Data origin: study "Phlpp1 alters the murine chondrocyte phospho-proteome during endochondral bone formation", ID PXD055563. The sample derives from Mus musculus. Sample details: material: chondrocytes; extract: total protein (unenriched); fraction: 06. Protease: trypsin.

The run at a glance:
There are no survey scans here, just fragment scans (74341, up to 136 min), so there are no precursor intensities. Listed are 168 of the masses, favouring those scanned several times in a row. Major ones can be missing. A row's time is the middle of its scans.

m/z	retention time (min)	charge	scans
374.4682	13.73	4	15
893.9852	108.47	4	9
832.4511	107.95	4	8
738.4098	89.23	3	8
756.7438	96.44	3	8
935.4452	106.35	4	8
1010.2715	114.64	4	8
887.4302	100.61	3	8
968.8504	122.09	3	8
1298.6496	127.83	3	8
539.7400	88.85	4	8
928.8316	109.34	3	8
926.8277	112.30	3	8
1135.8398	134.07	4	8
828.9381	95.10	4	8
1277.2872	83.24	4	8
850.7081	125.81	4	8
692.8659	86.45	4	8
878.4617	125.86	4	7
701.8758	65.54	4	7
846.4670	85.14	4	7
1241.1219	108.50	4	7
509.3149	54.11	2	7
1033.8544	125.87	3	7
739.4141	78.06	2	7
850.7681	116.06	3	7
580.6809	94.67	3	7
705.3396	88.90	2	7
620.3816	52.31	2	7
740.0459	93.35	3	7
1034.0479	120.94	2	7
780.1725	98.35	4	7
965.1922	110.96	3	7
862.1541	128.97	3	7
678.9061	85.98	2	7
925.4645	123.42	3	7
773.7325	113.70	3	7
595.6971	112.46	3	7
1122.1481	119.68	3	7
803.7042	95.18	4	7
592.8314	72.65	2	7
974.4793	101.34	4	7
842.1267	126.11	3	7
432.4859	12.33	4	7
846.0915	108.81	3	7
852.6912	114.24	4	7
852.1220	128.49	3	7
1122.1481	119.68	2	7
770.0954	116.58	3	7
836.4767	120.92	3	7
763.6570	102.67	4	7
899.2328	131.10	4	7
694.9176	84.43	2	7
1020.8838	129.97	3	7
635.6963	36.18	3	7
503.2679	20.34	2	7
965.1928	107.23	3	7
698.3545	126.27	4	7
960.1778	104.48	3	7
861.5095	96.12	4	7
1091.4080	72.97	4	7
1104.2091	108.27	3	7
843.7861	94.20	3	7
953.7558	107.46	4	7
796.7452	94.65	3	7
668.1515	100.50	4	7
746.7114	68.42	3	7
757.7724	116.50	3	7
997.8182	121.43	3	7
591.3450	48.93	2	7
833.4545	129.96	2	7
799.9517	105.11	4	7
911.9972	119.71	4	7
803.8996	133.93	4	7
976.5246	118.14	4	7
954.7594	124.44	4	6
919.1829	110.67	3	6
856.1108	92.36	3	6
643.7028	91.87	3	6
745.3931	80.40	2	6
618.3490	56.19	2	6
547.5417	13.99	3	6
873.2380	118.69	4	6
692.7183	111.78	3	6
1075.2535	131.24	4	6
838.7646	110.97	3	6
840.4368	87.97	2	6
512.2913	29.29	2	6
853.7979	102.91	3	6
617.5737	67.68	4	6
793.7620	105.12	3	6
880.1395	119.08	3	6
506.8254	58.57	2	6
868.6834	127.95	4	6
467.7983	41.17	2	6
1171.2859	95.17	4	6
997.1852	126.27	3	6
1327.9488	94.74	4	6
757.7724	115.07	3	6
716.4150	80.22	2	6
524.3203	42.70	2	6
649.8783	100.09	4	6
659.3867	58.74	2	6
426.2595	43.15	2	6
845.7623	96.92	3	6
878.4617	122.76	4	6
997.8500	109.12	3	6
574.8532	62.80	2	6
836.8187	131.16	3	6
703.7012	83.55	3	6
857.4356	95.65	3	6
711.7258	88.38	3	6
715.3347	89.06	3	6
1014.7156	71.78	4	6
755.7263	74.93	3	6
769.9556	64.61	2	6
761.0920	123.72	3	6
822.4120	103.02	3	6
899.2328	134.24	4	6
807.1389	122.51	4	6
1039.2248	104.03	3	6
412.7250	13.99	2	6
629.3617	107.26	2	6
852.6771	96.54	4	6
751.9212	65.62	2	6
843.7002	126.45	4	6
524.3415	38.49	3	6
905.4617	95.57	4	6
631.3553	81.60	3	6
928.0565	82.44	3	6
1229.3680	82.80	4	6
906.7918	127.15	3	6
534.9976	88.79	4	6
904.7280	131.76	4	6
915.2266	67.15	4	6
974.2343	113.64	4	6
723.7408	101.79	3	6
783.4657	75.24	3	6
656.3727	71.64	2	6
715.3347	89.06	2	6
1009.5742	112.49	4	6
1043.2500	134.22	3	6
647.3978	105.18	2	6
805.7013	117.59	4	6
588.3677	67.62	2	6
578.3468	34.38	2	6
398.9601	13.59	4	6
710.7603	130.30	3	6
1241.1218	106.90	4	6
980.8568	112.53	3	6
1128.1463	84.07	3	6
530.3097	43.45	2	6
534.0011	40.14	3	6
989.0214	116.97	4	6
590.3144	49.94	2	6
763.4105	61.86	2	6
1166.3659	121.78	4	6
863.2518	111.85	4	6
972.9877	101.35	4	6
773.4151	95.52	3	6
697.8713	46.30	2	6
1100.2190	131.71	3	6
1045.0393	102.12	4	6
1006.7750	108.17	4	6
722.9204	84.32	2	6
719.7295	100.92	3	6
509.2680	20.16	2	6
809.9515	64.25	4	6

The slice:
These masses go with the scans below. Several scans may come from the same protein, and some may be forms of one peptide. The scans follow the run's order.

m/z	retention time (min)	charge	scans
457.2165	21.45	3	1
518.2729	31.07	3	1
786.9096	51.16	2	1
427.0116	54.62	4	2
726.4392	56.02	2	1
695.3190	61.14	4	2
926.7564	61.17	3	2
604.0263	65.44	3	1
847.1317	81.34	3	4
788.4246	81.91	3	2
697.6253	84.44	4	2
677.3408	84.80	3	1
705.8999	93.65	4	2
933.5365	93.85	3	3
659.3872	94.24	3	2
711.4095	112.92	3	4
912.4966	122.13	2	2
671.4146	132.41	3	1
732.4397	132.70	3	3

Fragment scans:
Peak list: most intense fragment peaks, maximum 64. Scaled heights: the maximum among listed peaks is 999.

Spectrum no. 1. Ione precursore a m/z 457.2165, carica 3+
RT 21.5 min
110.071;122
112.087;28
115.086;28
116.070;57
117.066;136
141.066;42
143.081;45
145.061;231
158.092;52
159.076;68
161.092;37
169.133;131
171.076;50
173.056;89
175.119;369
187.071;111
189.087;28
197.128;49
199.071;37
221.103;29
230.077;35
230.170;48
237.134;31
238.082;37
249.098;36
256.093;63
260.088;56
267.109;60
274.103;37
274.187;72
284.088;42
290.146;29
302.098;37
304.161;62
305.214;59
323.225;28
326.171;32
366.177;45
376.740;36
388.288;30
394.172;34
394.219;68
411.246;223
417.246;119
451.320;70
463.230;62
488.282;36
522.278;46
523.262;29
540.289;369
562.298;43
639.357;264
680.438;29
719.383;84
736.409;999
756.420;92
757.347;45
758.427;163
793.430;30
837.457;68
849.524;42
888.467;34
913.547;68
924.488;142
ID: no reliable match

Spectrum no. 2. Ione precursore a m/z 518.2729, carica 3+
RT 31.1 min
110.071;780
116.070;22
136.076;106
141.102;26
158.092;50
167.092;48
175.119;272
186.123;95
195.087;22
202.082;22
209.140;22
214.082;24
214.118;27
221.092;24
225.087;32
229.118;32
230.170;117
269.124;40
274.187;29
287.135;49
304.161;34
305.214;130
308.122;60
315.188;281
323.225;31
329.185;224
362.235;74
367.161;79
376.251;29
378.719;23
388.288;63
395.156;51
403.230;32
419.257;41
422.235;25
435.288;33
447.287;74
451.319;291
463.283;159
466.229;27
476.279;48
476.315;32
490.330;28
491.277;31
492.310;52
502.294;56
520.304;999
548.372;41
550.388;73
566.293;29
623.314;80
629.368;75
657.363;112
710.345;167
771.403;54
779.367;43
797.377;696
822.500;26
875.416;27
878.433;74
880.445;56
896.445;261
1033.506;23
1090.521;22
ID: [TMTpro]-GTGHVSSGYVER (99%)
Source protein: Serine/threonine-protein phosphatase 4 regulatory subunit 3A (Ppp4r3a, Q6P2K6)
Peak labels:
175.119: y1
304.161: y2
403.230: y3
566.293: y4
623.314: y5
710.345: y6
797.377: y7
896.445: y8
1033.506: y9
1090.521: y10
362.235: b1
463.283: b2
520.304: b3
657.363: b4
329.185: b4^2
378.719: b5^2
422.235: b6^2
158.092: y1-NH3
287.135: y2-NH3
779.367: y7-H2O
878.433: y8-H2O
502.294: b3-H2O
435.288: a2
492.310: a3
629.368: a4
167.092: internal GH-CO
195.087: internal GH
221.092: internal GY
229.118: internal VE
308.122: internal SGY
395.156: internal SSGY
110.071: imm H
136.076: imm Y
305.214: tag ion

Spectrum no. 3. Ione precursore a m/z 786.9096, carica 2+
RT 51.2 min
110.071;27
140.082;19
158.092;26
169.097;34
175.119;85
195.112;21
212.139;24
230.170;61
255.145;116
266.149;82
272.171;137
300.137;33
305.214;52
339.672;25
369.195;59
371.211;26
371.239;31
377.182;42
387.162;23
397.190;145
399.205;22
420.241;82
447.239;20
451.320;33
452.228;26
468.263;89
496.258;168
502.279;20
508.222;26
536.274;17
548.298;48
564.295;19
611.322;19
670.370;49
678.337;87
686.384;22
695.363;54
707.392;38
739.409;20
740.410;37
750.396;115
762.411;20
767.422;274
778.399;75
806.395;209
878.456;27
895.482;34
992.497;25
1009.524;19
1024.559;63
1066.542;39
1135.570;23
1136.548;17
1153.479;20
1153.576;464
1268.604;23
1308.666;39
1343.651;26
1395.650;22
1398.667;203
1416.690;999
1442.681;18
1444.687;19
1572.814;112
ID: [TMTpro]-DSGNQPPAMVPR (99%)
Source protein: Glutathione S-transferase kappa 1 (Gstk1, Q9DCM2)
Peak labels:
175.119: y1
272.171: y2
371.239: y3
502.279: y4
670.370: y6
767.422: y7
895.482: y8
1009.524: y9
1066.542: y10
1153.576: y11
420.241: b1
564.295: b3
678.337: b4
806.395: b5
158.092: y1-NH3
255.145: y2-NH3
750.396: y7-NH3
878.456: y8-NH3
992.497: y9-NH3
1135.570: y11-H2O
1136.548: y11-NH3
778.399: p-NH3^2
1572.814: p
169.097: internal PA
195.112: internal PP
266.149: internal PPA
300.137: internal PAM
387.162: internal SGNQ
397.190: internal PPAM
399.205: internal PAMV
496.258: internal PPAMV
305.214: tag ion

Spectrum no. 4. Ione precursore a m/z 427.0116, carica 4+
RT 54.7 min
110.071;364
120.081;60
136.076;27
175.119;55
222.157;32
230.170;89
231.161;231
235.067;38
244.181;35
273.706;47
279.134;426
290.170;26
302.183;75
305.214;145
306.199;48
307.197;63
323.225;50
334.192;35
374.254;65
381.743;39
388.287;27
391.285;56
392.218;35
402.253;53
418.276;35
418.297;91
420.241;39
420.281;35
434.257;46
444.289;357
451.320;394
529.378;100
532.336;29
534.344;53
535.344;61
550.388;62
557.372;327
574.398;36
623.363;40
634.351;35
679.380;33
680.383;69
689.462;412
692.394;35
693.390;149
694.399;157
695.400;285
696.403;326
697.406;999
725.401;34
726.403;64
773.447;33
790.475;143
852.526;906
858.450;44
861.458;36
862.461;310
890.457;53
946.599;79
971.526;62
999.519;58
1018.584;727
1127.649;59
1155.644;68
ID: [TMTpro]-LRSEIDHVK[TMTpro] (99%)
Source protein: Keratin, type II cytoskeletal 6A (KRT6A, P02538, Homo sapiens) (or a close relative), a common contaminant
Peak labels:
451.320: y1
550.388: y2
418.297: b1
574.398: b2
790.475: b4
1018.584: b6
1155.644: b7
557.372: b2-NH3
773.447: b4-NH3
1127.649: a7
110.071: imm H
305.214: tag ion

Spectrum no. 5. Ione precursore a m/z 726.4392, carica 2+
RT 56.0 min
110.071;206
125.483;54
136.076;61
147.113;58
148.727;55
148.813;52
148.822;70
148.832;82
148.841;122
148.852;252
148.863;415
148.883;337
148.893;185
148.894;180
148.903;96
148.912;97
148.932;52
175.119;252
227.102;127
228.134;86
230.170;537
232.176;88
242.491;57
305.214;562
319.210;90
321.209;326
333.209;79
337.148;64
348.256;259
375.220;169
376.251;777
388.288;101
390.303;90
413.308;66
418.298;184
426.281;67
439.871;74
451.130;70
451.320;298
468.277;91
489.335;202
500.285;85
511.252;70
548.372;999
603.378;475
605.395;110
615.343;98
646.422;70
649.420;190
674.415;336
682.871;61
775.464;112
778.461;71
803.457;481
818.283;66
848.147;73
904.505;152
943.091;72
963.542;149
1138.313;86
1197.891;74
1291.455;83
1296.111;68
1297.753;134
ID: [TMTpro]-ALNAETPK[TMTpro] (99%)
Source protein: 7SK snRNA methylphosphate capping enzyme (Mepce, Q8K3A9)
Peak labels:
451.320: y1
548.372: y2
649.420: y3
778.461: y4
963.542: y6
376.251: b1
489.335: b2
603.378: b3
674.415: b4
803.457: b5
904.505: b6
348.256: a1
646.422: a4
775.464: a5
305.214: tag ion

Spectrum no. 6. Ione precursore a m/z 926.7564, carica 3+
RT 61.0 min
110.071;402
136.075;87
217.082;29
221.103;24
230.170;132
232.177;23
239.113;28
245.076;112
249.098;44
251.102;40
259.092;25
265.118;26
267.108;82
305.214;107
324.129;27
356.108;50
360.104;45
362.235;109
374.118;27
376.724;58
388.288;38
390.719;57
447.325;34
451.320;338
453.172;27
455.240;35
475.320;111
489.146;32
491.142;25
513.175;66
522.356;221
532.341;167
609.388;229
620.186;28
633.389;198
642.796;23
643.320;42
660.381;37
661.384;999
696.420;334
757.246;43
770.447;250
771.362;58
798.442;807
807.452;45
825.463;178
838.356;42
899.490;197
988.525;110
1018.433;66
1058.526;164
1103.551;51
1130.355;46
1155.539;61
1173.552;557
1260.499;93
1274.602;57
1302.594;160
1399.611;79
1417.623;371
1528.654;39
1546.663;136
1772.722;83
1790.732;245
ID: [TMTpro]-GLGEHEMDEDEEDYESSAK[TMTpro] (99%)
Source protein: Leucyl-cystinyl aminopeptidase (Lnpep, Q8C129)
Peak labels:
451.320: y1
522.356: y2
609.388: y3
696.420: y4
825.463: y5
988.525: y6
1103.551: y7
362.235: b1
475.320: b2
532.341: b3
661.384: b4
798.442: b5
1058.526: b7
1173.552: b8
1302.594: b9
1417.623: b10
1546.663: b11
838.356: b12^2
1790.732: b13
807.452: y5-H2O
390.719: b5-H2O^2
455.240: b6-H2O^2
1155.539: b8-H2O
642.796: b9-H2O^2
1399.611: b10-H2O
1528.654: b11-H2O
1772.722: b13-H2O
447.325: a2
633.389: a4
770.447: a5
1274.602: a9
217.082: internal ES
239.113: internal EH-CO
245.076: internal DE
249.098: internal EH-H2O
259.092: internal EE
267.108: internal EH
324.129: internal GEH
356.108: internal EDE-H2O
360.104: internal DED
374.118: internal EDE
453.172: internal GEHE
489.146: internal DEDE
491.142: internal MDED
513.175: internal HEMD
110.071: imm H
136.075: imm Y
305.214: tag ion

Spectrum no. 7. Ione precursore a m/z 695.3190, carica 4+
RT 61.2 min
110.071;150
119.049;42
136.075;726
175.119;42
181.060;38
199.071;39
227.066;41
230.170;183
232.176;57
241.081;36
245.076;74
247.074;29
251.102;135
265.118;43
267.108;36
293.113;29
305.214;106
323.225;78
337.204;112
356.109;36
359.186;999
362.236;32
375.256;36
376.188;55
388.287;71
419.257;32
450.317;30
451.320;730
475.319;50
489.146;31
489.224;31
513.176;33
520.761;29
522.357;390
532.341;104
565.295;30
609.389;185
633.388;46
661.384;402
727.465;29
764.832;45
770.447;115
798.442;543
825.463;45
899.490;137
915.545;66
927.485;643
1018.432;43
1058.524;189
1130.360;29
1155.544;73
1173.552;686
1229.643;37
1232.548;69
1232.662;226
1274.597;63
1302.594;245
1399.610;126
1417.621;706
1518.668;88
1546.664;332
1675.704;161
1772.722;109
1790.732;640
The same neutral mass as scan 6, in a different charge state and at about the same time. Shared peaks include scan 6's b9, b10, b11, b13, y1, y2, y3 and y5.
ID: [TMTpro]-GLGEHEMDEDEEDYESSAK[TMTpro] (99%)
Source protein: Leucyl-cystinyl aminopeptidase (Lnpep, Q8C129)
Peak labels:
451.320: y1
522.357: y2
609.389: y3
825.463: y5
362.236: b1
475.319: b2
532.341: b3
661.384: b4
798.442: b5
927.485: b6
1058.524: b7
1173.552: b8
1302.594: b9
1417.621: b10
1546.664: b11
1675.704: b12
1790.732: b13
520.761: b7-H2O^2
1155.544: b8-H2O
1399.610: b10-H2O
764.832: b11-H2O^2
1772.722: b13-H2O
633.388: a4
770.447: a5
899.490: a6
1274.597: a9
1518.668: a11
227.066: internal DE-H2O
245.076: internal DE
247.074: internal MD
265.118: internal YE-CO
267.108: internal EH
293.113: internal YE
489.146: internal DEDE
513.176: internal HEMD
110.071: imm H
136.075: imm Y
305.214: tag ion

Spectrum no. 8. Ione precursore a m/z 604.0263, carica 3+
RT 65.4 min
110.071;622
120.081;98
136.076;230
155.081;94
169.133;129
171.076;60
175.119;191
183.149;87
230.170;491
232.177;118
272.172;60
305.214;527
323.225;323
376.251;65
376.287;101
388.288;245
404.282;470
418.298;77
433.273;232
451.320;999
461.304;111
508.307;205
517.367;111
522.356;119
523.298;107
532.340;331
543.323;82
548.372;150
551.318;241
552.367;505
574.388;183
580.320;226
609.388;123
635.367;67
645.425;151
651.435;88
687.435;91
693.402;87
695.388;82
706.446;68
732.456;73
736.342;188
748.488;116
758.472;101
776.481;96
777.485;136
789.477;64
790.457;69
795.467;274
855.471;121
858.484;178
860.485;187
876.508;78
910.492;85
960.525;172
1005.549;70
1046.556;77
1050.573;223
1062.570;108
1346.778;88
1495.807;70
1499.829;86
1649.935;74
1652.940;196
ID: [TMTpro]-QVLSGSEGPVTK[TMTpro] (99%)
Source protein: Transcription termination factor 2 (Ttf2, Q5NC05)
Peak labels:
451.320: y1
552.367: y2
651.435: y3
748.488: y4
433.273: b1
532.340: b2
645.425: b3
732.456: b4
789.477: b5
876.508: b6
1005.549: b7
1062.570: b8
305.214: tag ion

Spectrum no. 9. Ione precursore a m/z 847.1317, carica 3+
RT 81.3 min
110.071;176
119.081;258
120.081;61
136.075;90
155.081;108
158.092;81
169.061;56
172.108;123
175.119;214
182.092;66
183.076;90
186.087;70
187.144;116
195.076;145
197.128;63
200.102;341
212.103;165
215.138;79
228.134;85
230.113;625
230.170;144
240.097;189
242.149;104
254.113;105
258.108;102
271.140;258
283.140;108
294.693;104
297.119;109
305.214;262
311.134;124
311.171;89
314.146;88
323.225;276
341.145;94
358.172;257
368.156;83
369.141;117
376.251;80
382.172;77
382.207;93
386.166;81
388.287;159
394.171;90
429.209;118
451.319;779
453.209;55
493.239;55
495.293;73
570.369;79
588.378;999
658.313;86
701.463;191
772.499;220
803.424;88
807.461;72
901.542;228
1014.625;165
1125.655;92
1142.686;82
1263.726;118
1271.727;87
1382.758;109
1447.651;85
ID: TQQAAQANITLQEQIEAIHK[TMTpro] (99%)
Source protein: Splicing factor 3A subunit 1 (Sf3a1, Q8K4Z5)
Peak labels:
451.319: y1
588.378: y2
294.693: y2^2
701.463: y3
772.499: y4
901.542: y5
1014.625: y6
1142.686: y7
1271.727: y8
807.461: y11^2
230.113: b2
358.172: b3
429.209: b4
570.369: y2-H2O
1125.655: y7-NH3
1382.758: y9-NH3
212.103: b2-H2O
341.145: b3-NH3
158.092: internal AN-CO
172.108: internal QA-CO
186.087: internal AN
187.144: internal IT-CO
197.128: internal IT-H2O
200.102: internal QA
215.138: internal IT
228.134: internal NI
240.097: internal QE-H2O
242.149: internal LQ
258.108: internal QE
271.140: internal QAA
314.146: internal QAN
368.156: internal QEQ-H2O
386.166: internal QEQ
110.071: imm H
305.214: tag ion

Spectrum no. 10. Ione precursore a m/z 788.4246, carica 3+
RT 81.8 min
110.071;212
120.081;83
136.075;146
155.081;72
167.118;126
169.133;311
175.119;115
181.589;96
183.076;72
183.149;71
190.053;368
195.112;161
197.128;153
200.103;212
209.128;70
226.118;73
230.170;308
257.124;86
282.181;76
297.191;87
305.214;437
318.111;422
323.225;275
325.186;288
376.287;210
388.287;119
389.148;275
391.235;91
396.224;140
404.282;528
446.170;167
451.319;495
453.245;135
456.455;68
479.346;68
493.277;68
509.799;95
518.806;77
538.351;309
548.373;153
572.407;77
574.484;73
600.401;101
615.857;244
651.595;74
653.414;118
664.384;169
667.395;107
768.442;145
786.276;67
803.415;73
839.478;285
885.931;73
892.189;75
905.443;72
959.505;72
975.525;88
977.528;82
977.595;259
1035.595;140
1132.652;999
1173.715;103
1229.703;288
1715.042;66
ID: [Acetyl]-M[Oxidation]QAGPVQAVPPPPPVATESK[TMTpro] (99%)
Source protein: Splicing factor 3A subunit 1 (Sf3a1, Q8K4Z5)
Peak labels:
451.319: y1
538.351: y2
667.395: y3
768.442: y4
839.478: y5
1035.595: y7
1132.652: y8
1229.703: y9
190.053: b1
318.111: b2
389.148: b3
446.170: b4
226.118: internal AGP
257.124: internal QAG
325.186: internal PVQ
391.235: internal VPPP
396.224: internal PVQA
305.214: tag ion

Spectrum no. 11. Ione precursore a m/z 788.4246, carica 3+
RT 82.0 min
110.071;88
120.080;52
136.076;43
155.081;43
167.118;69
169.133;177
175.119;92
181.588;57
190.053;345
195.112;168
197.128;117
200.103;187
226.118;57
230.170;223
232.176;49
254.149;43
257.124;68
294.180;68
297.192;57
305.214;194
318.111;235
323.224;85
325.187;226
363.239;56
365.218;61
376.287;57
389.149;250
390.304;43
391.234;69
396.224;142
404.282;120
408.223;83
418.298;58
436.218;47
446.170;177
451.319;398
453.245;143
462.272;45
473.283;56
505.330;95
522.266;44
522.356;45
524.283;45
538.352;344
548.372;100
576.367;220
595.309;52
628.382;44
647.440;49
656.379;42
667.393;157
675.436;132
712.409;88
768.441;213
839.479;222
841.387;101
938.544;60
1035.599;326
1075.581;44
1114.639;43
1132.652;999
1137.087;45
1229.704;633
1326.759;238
The same precursor as scan 10 and at about the same time. Recurring here: that scan's y1, y2, y3, y4, y5, y7, y8 and y9.
ID: [Acetyl]-M[Oxidation]QAGPVQAVPPPPPVATESK[TMTpro] (99%)
Source protein: Splicing factor 3A subunit 1 (Sf3a1, Q8K4Z5)
Peak labels:
451.319: y1
538.352: y2
667.393: y3
768.441: y4
839.479: y5
938.544: y6
1035.599: y7
1132.652: y8
1229.704: y9
1326.759: y10
712.409: y11^2
190.053: b1
318.111: b2
389.149: b3
446.170: b4
841.387: b8
1114.639: y8-H2O
155.081: internal GP
167.118: internal PP-CO
169.133: internal PV-CO
195.112: internal PP
197.128: internal PV
200.103: internal QA
226.118: internal AGP
254.149: internal GPV
257.124: internal QAG
294.180: internal VPP
325.187: internal PVQ
365.218: internal AVPP
391.234: internal VPPP
396.224: internal PVQA
462.272: internal PPPVA
595.309: internal PPVATE
305.214: tag ion

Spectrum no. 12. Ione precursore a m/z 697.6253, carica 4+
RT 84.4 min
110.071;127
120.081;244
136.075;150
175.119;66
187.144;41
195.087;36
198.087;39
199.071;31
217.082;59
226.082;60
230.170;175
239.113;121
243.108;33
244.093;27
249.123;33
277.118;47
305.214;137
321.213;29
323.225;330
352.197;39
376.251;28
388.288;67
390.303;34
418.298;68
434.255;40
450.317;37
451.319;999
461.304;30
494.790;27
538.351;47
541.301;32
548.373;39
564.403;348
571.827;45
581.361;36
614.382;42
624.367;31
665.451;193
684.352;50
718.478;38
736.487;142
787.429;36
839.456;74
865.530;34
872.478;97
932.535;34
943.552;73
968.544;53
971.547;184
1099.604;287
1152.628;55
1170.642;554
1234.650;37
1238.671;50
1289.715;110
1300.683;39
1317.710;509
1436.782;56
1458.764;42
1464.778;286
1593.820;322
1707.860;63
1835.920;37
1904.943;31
ID: [TMTpro]-THLSEVQAFFENQSEATLK[TMTpro] (99%)
Source protein: Leucyl-cystinyl aminopeptidase (Lnpep, Q8C129)
Peak labels:
451.319: y1
564.403: y2
665.451: y3
736.487: y4
865.530: y5
872.478: b5
971.547: b6
1099.604: b7
1170.642: b8
1317.710: b9
1464.778: b10
1593.820: b11
1707.860: b12
1835.920: b13
718.478: y4-H2O
541.301: b7-H2O^2
1152.628: b8-H2O
1300.683: b9-NH3
1904.943: b14-H2O
943.552: a6
1289.715: a9
1436.782: a10
199.071: internal SE-H2O
217.082: internal SE
226.082: internal EN-H2O
243.108: internal NQ
244.093: internal EN
249.123: internal FE-CO
277.118: internal FE
110.071: imm H
120.081: imm F
305.214: tag ion

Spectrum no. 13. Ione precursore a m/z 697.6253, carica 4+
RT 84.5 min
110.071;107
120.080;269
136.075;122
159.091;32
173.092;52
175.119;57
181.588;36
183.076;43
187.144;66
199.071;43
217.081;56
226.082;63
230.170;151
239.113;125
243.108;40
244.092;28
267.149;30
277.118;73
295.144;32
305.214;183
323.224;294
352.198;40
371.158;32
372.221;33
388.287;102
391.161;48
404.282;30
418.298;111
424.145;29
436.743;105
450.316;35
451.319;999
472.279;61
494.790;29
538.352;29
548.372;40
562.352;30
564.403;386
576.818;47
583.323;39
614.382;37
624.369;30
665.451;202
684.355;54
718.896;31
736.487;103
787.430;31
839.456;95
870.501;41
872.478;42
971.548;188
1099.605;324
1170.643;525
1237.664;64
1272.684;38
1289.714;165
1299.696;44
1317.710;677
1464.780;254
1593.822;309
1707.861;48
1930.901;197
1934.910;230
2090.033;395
The same precursor as scan 12 and at about the same time. The peaks in common include that scan's b9, b10, b11, b12, y1, y2, y3 and y4.
ID: [TMTpro]-THLSEVQAFFENQSEATLK[TMTpro] (99%)
Source protein: Leucyl-cystinyl aminopeptidase (Lnpep, Q8C129)
Peak labels:
451.319: y1
564.403: y2
665.451: y3
736.487: y4
372.221: b4^2
872.478: b5
436.743: b5^2
971.548: b6
1099.605: b7
1170.643: b8
1317.710: b9
1464.780: b10
1593.822: b11
1707.861: b12
576.818: b8-H2O^2
1299.696: b9-H2O
1289.714: a9
173.092: internal AT
199.071: internal SE-H2O
217.081: internal SE
226.082: internal EN-H2O
243.108: internal NQ
244.092: internal EN
267.149: internal FF-CO
277.118: internal FE
295.144: internal FF
391.161: internal FEN
110.071: imm H
120.080: imm F
305.214: tag ion

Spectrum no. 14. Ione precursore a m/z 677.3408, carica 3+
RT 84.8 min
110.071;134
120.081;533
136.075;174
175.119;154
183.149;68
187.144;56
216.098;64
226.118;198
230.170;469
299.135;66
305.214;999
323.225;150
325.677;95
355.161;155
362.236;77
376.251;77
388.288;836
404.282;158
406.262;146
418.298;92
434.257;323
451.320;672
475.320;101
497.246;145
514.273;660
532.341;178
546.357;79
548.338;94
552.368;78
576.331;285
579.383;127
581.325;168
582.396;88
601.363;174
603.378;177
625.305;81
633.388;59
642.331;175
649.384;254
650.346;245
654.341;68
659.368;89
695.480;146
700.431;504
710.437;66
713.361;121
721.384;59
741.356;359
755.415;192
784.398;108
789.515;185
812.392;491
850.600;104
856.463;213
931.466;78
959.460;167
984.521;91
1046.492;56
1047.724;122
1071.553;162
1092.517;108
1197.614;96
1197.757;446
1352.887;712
ID: [TMTpro]-EFC[Carbamidomethyl]AFSQTLQPQNR (99%)
Source protein: Serine/threonine-protein phosphatase 4 regulatory subunit 3A (Ppp4r3a, Q6P2K6) (or a close relative)
Peak labels:
175.119: y1
514.273: y4
642.331: y5
755.415: y6
856.463: y7
984.521: y8
1071.553: y9
434.257: b1
581.325: b2
741.356: b3
812.392: b4
959.460: b5
1046.492: b6
497.246: y4-NH3
625.305: y5-NH3
406.262: a1
713.361: a3
784.398: a4
931.466: a5
120.081: imm F
305.214: tag ion

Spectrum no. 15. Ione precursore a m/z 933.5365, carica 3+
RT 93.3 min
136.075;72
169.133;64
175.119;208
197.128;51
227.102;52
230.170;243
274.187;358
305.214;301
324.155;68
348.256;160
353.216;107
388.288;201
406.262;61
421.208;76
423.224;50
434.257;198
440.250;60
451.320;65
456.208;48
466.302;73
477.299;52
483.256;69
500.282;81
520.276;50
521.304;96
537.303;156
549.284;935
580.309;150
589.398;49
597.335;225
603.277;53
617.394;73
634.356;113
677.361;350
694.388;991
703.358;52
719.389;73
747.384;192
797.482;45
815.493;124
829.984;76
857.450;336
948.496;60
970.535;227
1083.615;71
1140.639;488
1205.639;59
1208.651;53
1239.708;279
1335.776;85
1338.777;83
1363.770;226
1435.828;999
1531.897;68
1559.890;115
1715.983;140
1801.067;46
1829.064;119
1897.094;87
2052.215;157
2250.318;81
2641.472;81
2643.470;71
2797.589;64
ID: [TMTpro]-EDPTPSK[TMTpro]PVVGIIYPPPEVR (99%)
Source protein: Splicing factor 3A subunit 1 (Sf3a1, Q8K4Z5)
Peak labels:
175.119: y1
274.187: y2
500.282: y4
597.335: y5
694.388: y6
857.450: y7
970.535: y8
1083.615: y9
1140.639: y10
1239.708: y11
1338.777: y12
1435.828: y13
2052.215: y16
2250.318: y18
434.257: b1
549.284: b2
747.384: b4
1363.770: b7
1559.890: b9
829.984: b10^2
1715.983: b11
1829.064: b12
483.256: y4-NH3
580.309: y5-NH3
677.361: y6-NH3
406.262: a1
719.389: a4
1335.776: a7
1531.897: a9
1801.067: a12
169.133: internal PV-CO
197.128: internal PV
227.102: internal PE
324.155: internal PPE
353.216: internal PVVG
421.208: internal PPPE
423.224: internal PPEV
466.302: internal PVVGI
520.276: internal PPPEV
617.394: internal PSK[TMTpro]
815.493: internal PTPSK[TMTpro]
136.075: imm Y
305.214: tag ion

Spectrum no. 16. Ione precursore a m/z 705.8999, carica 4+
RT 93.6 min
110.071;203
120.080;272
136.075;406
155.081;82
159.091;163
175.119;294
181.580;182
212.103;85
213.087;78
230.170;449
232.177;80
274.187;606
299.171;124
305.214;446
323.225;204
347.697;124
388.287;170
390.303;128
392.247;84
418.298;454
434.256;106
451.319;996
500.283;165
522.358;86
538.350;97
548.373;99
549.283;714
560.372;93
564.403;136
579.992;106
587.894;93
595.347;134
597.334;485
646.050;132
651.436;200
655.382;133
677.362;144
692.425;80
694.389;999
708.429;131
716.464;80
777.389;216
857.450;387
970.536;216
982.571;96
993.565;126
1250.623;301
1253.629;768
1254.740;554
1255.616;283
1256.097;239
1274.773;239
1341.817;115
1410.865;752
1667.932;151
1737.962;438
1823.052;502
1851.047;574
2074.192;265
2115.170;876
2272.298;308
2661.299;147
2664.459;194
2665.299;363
ID: no peptide assigned

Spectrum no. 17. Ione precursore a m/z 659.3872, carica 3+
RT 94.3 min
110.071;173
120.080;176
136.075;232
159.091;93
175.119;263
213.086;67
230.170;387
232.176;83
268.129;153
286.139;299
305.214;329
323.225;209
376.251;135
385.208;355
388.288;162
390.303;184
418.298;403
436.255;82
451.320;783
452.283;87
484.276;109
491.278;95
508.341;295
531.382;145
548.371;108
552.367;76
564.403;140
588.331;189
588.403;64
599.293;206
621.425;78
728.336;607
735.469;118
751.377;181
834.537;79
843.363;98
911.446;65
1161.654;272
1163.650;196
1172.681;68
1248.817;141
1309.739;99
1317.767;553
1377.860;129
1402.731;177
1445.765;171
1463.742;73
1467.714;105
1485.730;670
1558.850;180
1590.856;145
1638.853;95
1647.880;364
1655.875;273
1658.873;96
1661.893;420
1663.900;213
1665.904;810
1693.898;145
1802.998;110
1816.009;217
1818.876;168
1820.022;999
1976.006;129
ID: [TMTpro]-IIGLK[TMTpro]DEFYNR (99%)
Source protein: Serine/threonine-protein phosphatase 4 regulatory subunit 3A (Ppp4r3a, Q6P2K6) (or a close relative)
Peak labels:
175.119: y1
599.293: y4
728.336: y5
843.363: y6
1445.765: y9
1558.850: y10
418.298: b1
531.382: b2
588.403: b3
1248.817: b6
1377.860: b7
390.303: a1
120.080: imm F
136.075: imm Y
305.214: tag ion

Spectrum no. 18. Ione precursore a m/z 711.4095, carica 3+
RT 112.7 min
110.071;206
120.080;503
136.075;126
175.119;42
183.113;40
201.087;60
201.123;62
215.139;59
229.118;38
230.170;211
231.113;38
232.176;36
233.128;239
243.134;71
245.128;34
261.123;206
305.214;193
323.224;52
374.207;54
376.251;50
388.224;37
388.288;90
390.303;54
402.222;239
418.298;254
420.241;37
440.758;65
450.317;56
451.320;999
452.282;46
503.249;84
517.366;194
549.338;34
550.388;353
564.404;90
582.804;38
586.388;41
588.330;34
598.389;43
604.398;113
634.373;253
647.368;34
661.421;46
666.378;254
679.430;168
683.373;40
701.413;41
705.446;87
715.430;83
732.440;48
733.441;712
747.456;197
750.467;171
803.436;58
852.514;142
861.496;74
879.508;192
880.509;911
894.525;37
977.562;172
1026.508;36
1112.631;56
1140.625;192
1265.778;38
ID: [TMTpro]-LVSEFPYIEAEVK[TMTpro] (99%)
Source protein: Glycerol-3-phosphate dehydrogenase, mitochondrial (Gpd2, Q64521)
Peak labels:
451.320: y1
550.388: y2
679.430: y3
750.467: y4
879.508: y5
418.298: b1
517.366: b2
604.398: b3
733.441: b4
880.509: b5
977.562: b6
1140.625: b7
661.421: y3-H2O
861.496: y5-H2O
586.388: b3-H2O
715.430: b4-H2O
390.303: a1
705.446: a4
852.514: a5
1112.631: a7
201.087: internal EA
201.123: internal EV-CO
215.139: internal IE-CO
229.118: internal EV
233.128: internal PY-CO
243.134: internal IE
245.128: internal FP
261.123: internal PY
374.207: internal PYI
503.249: internal PYIE
120.080: imm F
136.075: imm Y
305.214: tag ion

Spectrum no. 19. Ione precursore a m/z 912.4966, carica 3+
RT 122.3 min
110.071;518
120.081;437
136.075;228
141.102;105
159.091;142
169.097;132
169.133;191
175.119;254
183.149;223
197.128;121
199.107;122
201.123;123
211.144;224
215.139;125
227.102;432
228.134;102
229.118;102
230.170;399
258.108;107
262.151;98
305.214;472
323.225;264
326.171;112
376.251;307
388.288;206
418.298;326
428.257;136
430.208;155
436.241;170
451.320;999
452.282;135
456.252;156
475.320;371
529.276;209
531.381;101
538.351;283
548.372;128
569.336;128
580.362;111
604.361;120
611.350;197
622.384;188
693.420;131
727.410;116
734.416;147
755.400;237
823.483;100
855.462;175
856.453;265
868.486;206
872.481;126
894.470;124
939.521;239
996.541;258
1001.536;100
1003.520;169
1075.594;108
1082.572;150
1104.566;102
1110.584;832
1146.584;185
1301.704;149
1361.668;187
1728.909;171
ID: [TMTpro]-FFQEFTQEPLVEIEGVSK[TMTpro] (99%)
Source protein: Zinc finger protein 131 (Znf131, Q8K3J5)
Peak labels:
451.320: y1
538.351: y2
823.483: y5
452.282: b1
727.410: b3
856.453: b4
1003.520: b5
1104.566: b6
1361.668: b8
120.081: imm F
305.214: tag ion

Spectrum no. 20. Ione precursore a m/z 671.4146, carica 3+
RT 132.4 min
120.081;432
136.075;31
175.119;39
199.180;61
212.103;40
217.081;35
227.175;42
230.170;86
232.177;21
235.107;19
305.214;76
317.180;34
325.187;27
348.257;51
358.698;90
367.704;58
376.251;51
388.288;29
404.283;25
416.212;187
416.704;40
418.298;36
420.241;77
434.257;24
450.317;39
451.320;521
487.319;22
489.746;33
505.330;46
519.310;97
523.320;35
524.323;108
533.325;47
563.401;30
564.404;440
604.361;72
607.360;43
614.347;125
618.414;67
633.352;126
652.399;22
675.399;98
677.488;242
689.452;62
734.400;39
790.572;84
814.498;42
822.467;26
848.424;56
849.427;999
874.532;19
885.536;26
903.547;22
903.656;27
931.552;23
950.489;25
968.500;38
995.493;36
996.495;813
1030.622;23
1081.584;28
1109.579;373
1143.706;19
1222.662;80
ID: [TMTpro]-DVNTDFLLILLK[TMTpro] (99%)
Source protein: ATP-dependent RNA helicase DHX30 (Dhx30, Q99PU8)
Peak labels:
451.320: y1
564.404: y2
677.488: y3
790.572: y4
903.656: y5
420.241: b1
519.310: b2
633.352: b3
734.400: b4
849.427: b5
996.495: b6
1109.579: b7
1222.662: b8
968.500: a6
1081.584: a7
199.180: internal LL-CO
217.081: internal TD
227.175: internal LL
120.081: imm F
305.214: tag ion

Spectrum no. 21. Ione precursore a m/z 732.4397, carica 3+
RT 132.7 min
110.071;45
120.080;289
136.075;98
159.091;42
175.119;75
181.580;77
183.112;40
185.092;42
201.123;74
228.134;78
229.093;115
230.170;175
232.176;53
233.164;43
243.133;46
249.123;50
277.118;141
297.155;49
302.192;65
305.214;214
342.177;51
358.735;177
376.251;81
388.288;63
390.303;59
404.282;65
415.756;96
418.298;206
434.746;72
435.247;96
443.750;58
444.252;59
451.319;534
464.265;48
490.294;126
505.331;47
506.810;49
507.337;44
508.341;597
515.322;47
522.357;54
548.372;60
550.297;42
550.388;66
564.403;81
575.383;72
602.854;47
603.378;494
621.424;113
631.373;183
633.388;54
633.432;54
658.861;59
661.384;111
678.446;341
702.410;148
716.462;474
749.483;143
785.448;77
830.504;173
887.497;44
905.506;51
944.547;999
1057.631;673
ID: [TMTpro]-ANLINNIFELAGLGK[TMTpro] (99%)
Source protein: Leucyl-cystinyl aminopeptidase (Lnpep, Q8C129)
Peak labels:
451.319: y1
508.341: y2
621.424: y3
678.446: y4
749.483: y5
376.251: b1
490.294: b2
603.378: b3
716.462: b4
830.504: b5
944.547: b6
1057.631: b7
575.383: a3
228.134: internal NL
229.093: internal NN
243.133: internal EL
249.123: internal FE-CO
277.118: internal FE
342.177: internal INN
120.080: imm F
305.214: tag ion

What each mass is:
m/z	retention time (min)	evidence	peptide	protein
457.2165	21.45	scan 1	unknown	-
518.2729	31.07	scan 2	[TMTpro]-GTGHVSSGYVER	Ppp4r3a
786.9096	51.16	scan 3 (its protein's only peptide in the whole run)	[TMTpro]-DSGNQPPAMVPR	Gstk1 (rests on one peptide)
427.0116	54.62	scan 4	[TMTpro]-LRSEIDHVK[TMTpro]	KRT6A of Homo sapiens (or a close relative), a contaminant
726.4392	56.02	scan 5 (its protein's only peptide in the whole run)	[TMTpro]-ALNAETPK[TMTpro]	Mepce (rests on one peptide)
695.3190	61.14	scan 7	[TMTpro]-GLGEHEMDEDEEDYESSAK[TMTpro]	Lnpep
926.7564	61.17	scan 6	[TMTpro]-GLGEHEMDEDEEDYESSAK[TMTpro]	Lnpep
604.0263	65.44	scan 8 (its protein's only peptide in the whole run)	[TMTpro]-QVLSGSEGPVTK[TMTpro]	Ttf2 (rests on one peptide)
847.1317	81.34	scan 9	TQQAAQANITLQEQIEAIHK[TMTpro]	Sf3a1
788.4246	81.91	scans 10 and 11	[Acetyl]-M[Oxidation]QAGPVQAVPPPPPVATESK[TMTpro]	Sf3a1
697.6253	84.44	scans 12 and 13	[TMTpro]-THLSEVQAFFENQSEATLK[TMTpro]	Lnpep
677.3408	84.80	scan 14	[TMTpro]-EFC[Carbamidomethyl]AFSQTLQPQNR	Ppp4r3a (or a close relative)
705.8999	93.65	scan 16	unknown	-
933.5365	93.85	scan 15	[TMTpro]-EDPTPSK[TMTpro]PVVGIIYPPPEVR	Sf3a1
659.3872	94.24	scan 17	[TMTpro]-IIGLK[TMTpro]DEFYNR	Ppp4r3a (or a close relative)
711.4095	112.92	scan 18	[TMTpro]-LVSEFPYIEAEVK[TMTpro]	Gpd2
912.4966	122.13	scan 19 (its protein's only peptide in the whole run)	[TMTpro]-FFQEFTQEPLVEIEGVSK[TMTpro]	Znf131 (rests on one peptide)
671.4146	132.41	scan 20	[TMTpro]-DVNTDFLLILLK[TMTpro]	Dhx30
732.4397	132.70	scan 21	[TMTpro]-ANLINNIFELAGLGK[TMTpro]	Lnpep

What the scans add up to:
- Scans 2, 14 and 17: 3 peptides of Serine/threonine-protein phosphatase 4 regulatory subunit 3A (Ppp4r3a, Q6P2K6). These scans cover residues 23-34, 337-350 and 549-559 of its 820 residues. 2 of the peptides could also come from a close relative.
- Scans 6, 7, 12, 13 and 21: 3 peptides of Leucyl-cystinyl aminopeptidase (Lnpep, Q8C129). These scans cover residues 57-75, 729-743 and 978-996 of its 1025 residues.
- Scans 9, 10, 11 and 15: 3 peptides of Splicing factor 3A subunit 1 (Sf3a1, Q8K4Z5). These scans cover residues 1-20, 31-50 and 510-529 of its 791 residues.